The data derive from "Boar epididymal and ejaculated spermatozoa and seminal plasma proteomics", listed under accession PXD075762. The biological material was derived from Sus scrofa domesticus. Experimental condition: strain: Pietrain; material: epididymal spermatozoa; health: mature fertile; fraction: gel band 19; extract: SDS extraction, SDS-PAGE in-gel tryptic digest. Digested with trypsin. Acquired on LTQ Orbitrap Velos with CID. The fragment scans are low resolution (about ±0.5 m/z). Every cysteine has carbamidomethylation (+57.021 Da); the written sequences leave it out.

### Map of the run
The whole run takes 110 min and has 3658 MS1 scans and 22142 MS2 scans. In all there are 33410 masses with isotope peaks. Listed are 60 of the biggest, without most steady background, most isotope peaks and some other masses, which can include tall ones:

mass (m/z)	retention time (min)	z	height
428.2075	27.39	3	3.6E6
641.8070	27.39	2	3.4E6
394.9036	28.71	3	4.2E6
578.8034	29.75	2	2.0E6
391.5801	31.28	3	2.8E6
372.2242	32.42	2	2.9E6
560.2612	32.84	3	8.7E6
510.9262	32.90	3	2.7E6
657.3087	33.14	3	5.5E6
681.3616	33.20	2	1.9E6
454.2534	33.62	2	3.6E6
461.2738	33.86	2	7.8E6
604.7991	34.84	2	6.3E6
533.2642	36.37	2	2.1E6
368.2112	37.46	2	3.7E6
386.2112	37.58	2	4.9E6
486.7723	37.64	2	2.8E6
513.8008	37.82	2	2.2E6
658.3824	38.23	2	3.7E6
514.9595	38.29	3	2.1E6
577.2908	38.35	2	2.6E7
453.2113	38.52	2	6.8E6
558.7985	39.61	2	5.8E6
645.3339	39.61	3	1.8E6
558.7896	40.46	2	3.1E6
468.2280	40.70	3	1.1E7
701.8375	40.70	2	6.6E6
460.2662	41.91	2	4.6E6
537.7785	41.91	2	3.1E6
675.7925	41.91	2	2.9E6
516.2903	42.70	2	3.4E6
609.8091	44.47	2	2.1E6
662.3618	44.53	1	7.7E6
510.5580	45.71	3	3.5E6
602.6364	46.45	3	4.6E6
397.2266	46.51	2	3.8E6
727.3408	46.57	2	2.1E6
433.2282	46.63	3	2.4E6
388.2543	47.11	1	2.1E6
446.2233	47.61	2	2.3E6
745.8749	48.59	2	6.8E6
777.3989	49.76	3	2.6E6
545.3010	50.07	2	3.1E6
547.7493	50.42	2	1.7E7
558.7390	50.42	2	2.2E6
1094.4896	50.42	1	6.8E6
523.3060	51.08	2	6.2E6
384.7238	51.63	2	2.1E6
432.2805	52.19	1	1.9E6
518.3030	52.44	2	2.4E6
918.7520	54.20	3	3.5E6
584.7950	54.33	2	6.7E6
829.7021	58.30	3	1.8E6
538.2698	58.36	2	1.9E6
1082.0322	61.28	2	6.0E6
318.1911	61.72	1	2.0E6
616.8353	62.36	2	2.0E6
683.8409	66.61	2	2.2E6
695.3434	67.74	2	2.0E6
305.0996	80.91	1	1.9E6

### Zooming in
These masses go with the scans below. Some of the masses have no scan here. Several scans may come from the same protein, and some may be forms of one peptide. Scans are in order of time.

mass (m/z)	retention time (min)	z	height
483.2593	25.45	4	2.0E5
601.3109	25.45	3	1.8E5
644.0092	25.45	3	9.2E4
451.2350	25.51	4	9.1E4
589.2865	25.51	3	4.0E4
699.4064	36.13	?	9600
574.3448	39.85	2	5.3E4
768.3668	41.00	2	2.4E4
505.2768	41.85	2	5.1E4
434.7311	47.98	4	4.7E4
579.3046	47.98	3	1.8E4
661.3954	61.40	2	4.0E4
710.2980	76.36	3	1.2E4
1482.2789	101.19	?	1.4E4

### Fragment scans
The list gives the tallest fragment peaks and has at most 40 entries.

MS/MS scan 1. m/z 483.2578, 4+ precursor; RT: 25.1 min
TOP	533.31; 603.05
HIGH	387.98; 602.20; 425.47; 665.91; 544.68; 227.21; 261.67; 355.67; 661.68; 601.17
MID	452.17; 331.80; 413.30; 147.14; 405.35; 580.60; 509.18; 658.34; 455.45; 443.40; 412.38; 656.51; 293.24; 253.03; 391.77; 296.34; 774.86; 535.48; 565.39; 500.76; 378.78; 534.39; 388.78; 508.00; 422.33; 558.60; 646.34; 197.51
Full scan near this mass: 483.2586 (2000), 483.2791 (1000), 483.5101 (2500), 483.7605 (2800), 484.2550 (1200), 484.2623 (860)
Assigned peaks: {"147.14": "y1", "387.98": "y6++", "422.33": "b7++", "455.45": "b4", "500.76": "y8++", "533.31": "y4", "534.39": "y4 isotope", "544.68": "y9++", "601.17": "y10++", "602.20": "b5"}
Ranked matches: {"KKPTM[Oxidation]QLSPEIKPCEK": "99%"}
Source protein: WAP domain-containing protein (A0A8D1D1L5)

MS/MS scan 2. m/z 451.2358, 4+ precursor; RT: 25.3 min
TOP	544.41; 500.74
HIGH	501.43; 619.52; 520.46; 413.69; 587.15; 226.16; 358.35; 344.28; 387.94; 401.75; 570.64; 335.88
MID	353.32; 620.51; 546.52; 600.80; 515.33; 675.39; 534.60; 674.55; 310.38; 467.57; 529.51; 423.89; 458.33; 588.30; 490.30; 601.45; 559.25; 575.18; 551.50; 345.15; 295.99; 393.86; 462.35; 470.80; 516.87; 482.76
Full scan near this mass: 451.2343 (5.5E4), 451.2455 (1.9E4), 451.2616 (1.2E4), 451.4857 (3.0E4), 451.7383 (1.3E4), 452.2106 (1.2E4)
Compared with scan 1, the neutral mass is about 128.09 Da lighter. The peaks in common include scan 1's y8++, y9++ and y10++. Moved by the same mass, divided by the ion's charge: that scan's b7++ to 358.35 (b6++ here).
Assigned peaks: {"226.16": "b2", "358.35": "b6++", "401.75": "b7++", "500.74": "y8++", "544.41": "y9++", "600.80": "y10++"}
Ranked matches: {"KPTM[Oxidation]QLSPEIKPCEK": "90%"}
Source protein: WAP domain-containing protein (A0A8D1D1L5)

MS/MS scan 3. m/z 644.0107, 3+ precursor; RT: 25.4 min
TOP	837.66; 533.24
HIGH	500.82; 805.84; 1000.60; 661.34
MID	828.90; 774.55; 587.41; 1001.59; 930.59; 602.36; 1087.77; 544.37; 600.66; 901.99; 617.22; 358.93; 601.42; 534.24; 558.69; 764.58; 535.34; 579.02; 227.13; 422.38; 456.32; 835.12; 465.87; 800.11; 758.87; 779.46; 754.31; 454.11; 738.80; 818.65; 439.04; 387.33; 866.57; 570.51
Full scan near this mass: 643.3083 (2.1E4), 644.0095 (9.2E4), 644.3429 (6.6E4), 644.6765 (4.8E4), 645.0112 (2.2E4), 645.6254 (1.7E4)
Same neutral mass as scan 1, in a different charge state and at about the same time. The peaks in common include that scan's b5, b7++, y4, y8++ and y9++.
Assigned peaks: {"422.38": "b7++", "465.87": "b8++", "500.82": "y8++", "533.24": "y4", "534.24": "y4 isotope", "544.37": "y9++", "558.69": "y14+++", "579.02": "b10++", "602.36": "b5", "661.34": "y5", "774.55": "y6", "837.66": "y14++", "930.59": "b8", "1000.60": "y8", "1001.59": "y8 isotope", "1087.77": "y9"}
Ranked matches: {"KKPTM[Oxidation]QLSPEIKPCEK": "99%"}
Source protein: WAP domain-containing protein (A0A8D1D1L5)

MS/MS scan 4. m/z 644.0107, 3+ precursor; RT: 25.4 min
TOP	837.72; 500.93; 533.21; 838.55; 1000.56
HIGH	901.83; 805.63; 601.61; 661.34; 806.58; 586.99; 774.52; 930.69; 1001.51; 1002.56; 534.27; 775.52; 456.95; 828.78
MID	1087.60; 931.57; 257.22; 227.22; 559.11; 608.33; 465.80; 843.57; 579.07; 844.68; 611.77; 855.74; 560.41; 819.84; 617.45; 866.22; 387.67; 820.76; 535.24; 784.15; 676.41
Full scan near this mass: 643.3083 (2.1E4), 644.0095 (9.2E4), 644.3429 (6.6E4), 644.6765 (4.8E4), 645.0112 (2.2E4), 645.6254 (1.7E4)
The same precursor as scan 3 and at about the same time. The peaks in common include scan 3's b10++, y4, y5, y6, y8, y8++, y9 and y14++.
Assigned peaks: {"257.22": "b2", "387.67": "y6++", "456.95": "b8-H2O++", "465.80": "b8++", "500.93": "y8++", "533.21": "y4", "534.27": "y4 isotope", "579.07": "b10++", "601.61": "y15+++", "661.34": "y5", "774.52": "y6", "837.72": "y14++", "843.57": "b7", "901.83": "y15++", "930.69": "b8", "931.57": "b8 isotope", "1000.56": "y8", "1001.51": "y8 isotope", "1087.60": "y9"}
Ranked matches: {"KKPTM[Oxidation]QLSPEIKPCEK": "90%"}
Source protein: WAP domain-containing protein (A0A8D1D1L5)

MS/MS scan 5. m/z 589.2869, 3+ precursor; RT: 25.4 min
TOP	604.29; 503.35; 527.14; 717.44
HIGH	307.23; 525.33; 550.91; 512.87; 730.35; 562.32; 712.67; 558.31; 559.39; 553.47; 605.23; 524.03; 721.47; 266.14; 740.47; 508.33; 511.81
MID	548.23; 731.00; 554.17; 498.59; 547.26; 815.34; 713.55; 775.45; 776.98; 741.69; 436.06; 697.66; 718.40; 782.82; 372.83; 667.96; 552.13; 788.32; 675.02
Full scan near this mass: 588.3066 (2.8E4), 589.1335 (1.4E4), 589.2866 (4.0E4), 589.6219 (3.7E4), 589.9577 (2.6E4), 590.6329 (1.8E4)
Assigned peaks: {"266.14": "b2", "307.23": "y2", "436.06": "y3", "525.33": "b9++", "604.29": "y5", "605.23": "y5 isotope", "717.44": "y6", "718.40": "y6 isotope", "730.35": "b13++", "815.34": "y14++"}
Ranked matches: {"HQKTHGCSILPAECK": "90%"}
Source protein: Beta-defensin 33 (A0A4X1VSG1)

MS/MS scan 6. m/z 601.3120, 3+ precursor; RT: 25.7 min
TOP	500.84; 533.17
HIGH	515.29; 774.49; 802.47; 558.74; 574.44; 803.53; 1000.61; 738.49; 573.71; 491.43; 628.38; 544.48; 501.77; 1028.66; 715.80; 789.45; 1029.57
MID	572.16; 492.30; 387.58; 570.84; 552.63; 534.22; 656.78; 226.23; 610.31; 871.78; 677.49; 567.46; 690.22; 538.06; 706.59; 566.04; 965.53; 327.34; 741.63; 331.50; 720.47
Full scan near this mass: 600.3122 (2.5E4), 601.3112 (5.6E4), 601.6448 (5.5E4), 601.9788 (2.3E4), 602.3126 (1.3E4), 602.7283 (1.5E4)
The same neutral mass as scan 2, in a different charge state and at about the same time. Shared peaks include scan 2's b2, y8++ and y9++.
Assigned peaks: {"226.23": "b2", "327.34": "b3", "331.50": "y5++", "500.84": "y8++", "533.17": "y4", "534.22": "y4 isotope", "544.48": "y9++", "558.74": "y14+++", "738.49": "y12++", "774.49": "y6", "802.47": "b7", "1000.61": "y8", "1028.66": "b9"}
Ranked matches: {"KPTM[Oxidation]QLSPEIKPCEK": "99%"}
Source protein: WAP domain-containing protein (A0A8D1D1L5)

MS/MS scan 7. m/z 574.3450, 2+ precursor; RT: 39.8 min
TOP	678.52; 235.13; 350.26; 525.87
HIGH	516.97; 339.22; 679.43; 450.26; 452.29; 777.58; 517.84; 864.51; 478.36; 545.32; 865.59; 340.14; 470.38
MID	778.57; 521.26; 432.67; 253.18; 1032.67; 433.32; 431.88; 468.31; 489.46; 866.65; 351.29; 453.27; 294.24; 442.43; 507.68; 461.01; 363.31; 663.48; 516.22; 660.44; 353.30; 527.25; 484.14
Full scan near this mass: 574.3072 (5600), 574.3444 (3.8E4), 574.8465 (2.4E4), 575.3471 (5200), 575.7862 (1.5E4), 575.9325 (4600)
Assigned peaks: {"235.13": "y2-H2O", "253.18": "y2", "350.26": "y3", "351.29": "y3 isotope", "353.30": "b4-H2O", "452.29": "b5-H2O", "453.27": "b5-H2O isotope", "470.38": "b5", "478.36": "y4", "489.46": "y9++", "516.97": "b10++", "660.44": "y6-H2O", "678.52": "y6", "679.43": "y6 isotope", "777.58": "y7", "778.57": "y7 isotope", "864.51": "y8", "865.59": "y8 isotope", "1032.67": "b10"}
Ranked matches: {"LGISVLSKPHP": "99%"}
Source protein: Transmembrane protein 14C (LOC100517166, A0A8D1CA45)

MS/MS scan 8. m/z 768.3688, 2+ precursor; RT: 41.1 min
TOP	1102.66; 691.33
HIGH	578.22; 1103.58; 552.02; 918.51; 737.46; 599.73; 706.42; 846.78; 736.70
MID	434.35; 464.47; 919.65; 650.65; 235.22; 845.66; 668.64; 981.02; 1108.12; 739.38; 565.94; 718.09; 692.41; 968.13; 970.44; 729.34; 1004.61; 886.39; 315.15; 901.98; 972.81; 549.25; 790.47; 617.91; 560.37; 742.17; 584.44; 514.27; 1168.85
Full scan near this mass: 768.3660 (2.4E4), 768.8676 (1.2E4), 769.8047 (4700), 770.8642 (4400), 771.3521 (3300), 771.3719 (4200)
Assigned peaks: {"235.22": "a2", "434.35": "b4", "464.47": "y3", "514.27": "b5-NH3", "552.02": "y9++", "560.37": "y4-H2O", "578.22": "y4", "691.33": "y5", "692.41": "y5 isotope", "729.34": "b7-NH3", "790.47": "y6", "845.66": "b8", "918.51": "y7", "919.65": "y7 isotope", "1102.66": "y9", "1103.58": "y9 isotope"}
Ranked matches: {"YVGNPSQVLNCER": "99%"}
Source protein: Nuclear pore complex protein Nup155 (A0A8D1QV09)

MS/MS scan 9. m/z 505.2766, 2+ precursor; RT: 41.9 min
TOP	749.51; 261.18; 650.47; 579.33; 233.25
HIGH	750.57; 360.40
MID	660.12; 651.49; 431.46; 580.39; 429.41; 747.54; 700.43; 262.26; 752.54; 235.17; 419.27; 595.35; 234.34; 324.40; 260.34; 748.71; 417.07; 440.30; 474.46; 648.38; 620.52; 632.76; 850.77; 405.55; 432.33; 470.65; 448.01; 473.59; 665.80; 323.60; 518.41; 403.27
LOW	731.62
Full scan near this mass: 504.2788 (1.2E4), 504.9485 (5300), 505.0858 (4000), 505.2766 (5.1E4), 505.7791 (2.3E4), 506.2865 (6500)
Assigned peaks: {"233.25": "a2", "261.18": "b2", "360.40": "b3", "431.46": "b4", "518.41": "b5", "579.33": "y5", "580.39": "y5 isotope", "650.47": "y6", "651.49": "y6 isotope", "731.62": "y7-H2O", "749.51": "y7", "750.57": "y7 isotope"}
Ranked matches: {"IFVASPYGR": "75%"}
Source protein: AAA+ ATPase domain-containing protein (A0A8D1PY09), if the peptide is right

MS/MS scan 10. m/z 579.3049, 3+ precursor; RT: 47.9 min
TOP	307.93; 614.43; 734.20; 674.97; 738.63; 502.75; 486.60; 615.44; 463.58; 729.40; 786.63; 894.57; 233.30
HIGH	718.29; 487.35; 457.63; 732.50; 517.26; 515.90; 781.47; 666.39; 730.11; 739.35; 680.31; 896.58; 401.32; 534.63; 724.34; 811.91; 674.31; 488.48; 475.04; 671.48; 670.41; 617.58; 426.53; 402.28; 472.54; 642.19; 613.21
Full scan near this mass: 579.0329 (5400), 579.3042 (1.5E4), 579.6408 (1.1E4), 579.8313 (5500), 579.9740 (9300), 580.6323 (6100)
Assigned peaks: {"233.30": "a2", "502.75": "y8++", "517.26": "y4", "614.43": "y5", "617.58": "b5 or y10++", "674.31": "y11++", "729.40": "y6", "732.50": "b6", "738.63": "y12++", "781.47": "b13++", "811.91": "y13++"}
Ranked matches: {"LFKIDDFQDPDVKR": "99%"}
Source protein: Angiotensin-converting enzyme (A0A8D0VCG8)

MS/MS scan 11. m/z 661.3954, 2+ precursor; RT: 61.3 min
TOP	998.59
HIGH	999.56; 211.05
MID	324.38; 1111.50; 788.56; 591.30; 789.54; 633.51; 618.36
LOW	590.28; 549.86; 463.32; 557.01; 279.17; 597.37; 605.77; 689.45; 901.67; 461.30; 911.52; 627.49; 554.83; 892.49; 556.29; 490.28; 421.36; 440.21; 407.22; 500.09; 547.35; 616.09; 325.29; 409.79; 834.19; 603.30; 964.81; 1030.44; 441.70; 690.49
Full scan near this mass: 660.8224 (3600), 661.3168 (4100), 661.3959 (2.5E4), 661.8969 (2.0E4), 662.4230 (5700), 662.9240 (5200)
Assigned peaks: {"211.05": "b2", "324.38": "b3", "421.36": "b4", "556.29": "y9++", "627.49": "y5-NH3", "901.67": "y7", "998.59": "y8", "999.56": "y8 isotope", "1111.50": "y9"}
Ranked matches: {"LPIPEQLRDLK": "90%"}
Source protein: Retroelement silencing factor 1 (A0A8D0MII5)

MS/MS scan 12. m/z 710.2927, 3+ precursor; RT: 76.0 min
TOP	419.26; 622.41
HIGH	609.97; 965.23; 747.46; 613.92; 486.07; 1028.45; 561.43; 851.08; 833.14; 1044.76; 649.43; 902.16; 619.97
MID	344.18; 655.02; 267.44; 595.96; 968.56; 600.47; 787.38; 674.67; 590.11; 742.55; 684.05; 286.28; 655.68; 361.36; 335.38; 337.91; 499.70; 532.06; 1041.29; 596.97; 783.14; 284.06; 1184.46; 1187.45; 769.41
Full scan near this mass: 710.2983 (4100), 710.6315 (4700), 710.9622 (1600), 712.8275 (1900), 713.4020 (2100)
Assigned peaks: none made
Ranked matches: unknown

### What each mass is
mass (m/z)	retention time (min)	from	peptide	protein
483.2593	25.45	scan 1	KKPTM[Oxidation]QLSPEIKPCEK	WAP domain-containing protein (A0A8D1D1L5)
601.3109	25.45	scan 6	KPTM[Oxidation]QLSPEIKPCEK	WAP domain-containing protein (A0A8D1D1L5)
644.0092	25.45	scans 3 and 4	KKPTM[Oxidation]QLSPEIKPCEK	WAP domain-containing protein (A0A8D1D1L5)
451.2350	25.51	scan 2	KPTM[Oxidation]QLSPEIKPCEK	WAP domain-containing protein (A0A8D1D1L5)
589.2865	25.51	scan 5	HQKTHGCSILPAECK	Beta-defensin 33 (A0A4X1VSG1)
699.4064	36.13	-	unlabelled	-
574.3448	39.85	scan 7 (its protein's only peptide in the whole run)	LGISVLSKPHP	Transmembrane protein 14C (A0A8D1CA45) (rests on one peptide)
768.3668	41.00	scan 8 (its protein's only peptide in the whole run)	YVGNPSQVLNCER	Nuclear pore complex protein Nup155 (A0A8D1QV09) (rests on one peptide)
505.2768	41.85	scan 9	IFVASPYGR (uncertain)	AAA+ ATPase domain-containing protein (A0A8D1PY09), if the peptide is right
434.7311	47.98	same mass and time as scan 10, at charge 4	LFKIDDFQDPDVKR	Angiotensin-converting enzyme (A0A8D0VCG8)
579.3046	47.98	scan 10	LFKIDDFQDPDVKR	Angiotensin-converting enzyme (A0A8D0VCG8)
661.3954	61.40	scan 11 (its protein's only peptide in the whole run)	LPIPEQLRDLK	Retroelement silencing factor 1 (A0A8D0MII5) (rests on one peptide)
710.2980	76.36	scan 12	unlabelled	-
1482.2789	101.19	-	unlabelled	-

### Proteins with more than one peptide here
- Scans 1, 2, 3, 4 and 6: 2 peptides of WAP domain-containing protein (A0A8D1D1L5). These scans cover residues 27-42 of its 78 residues.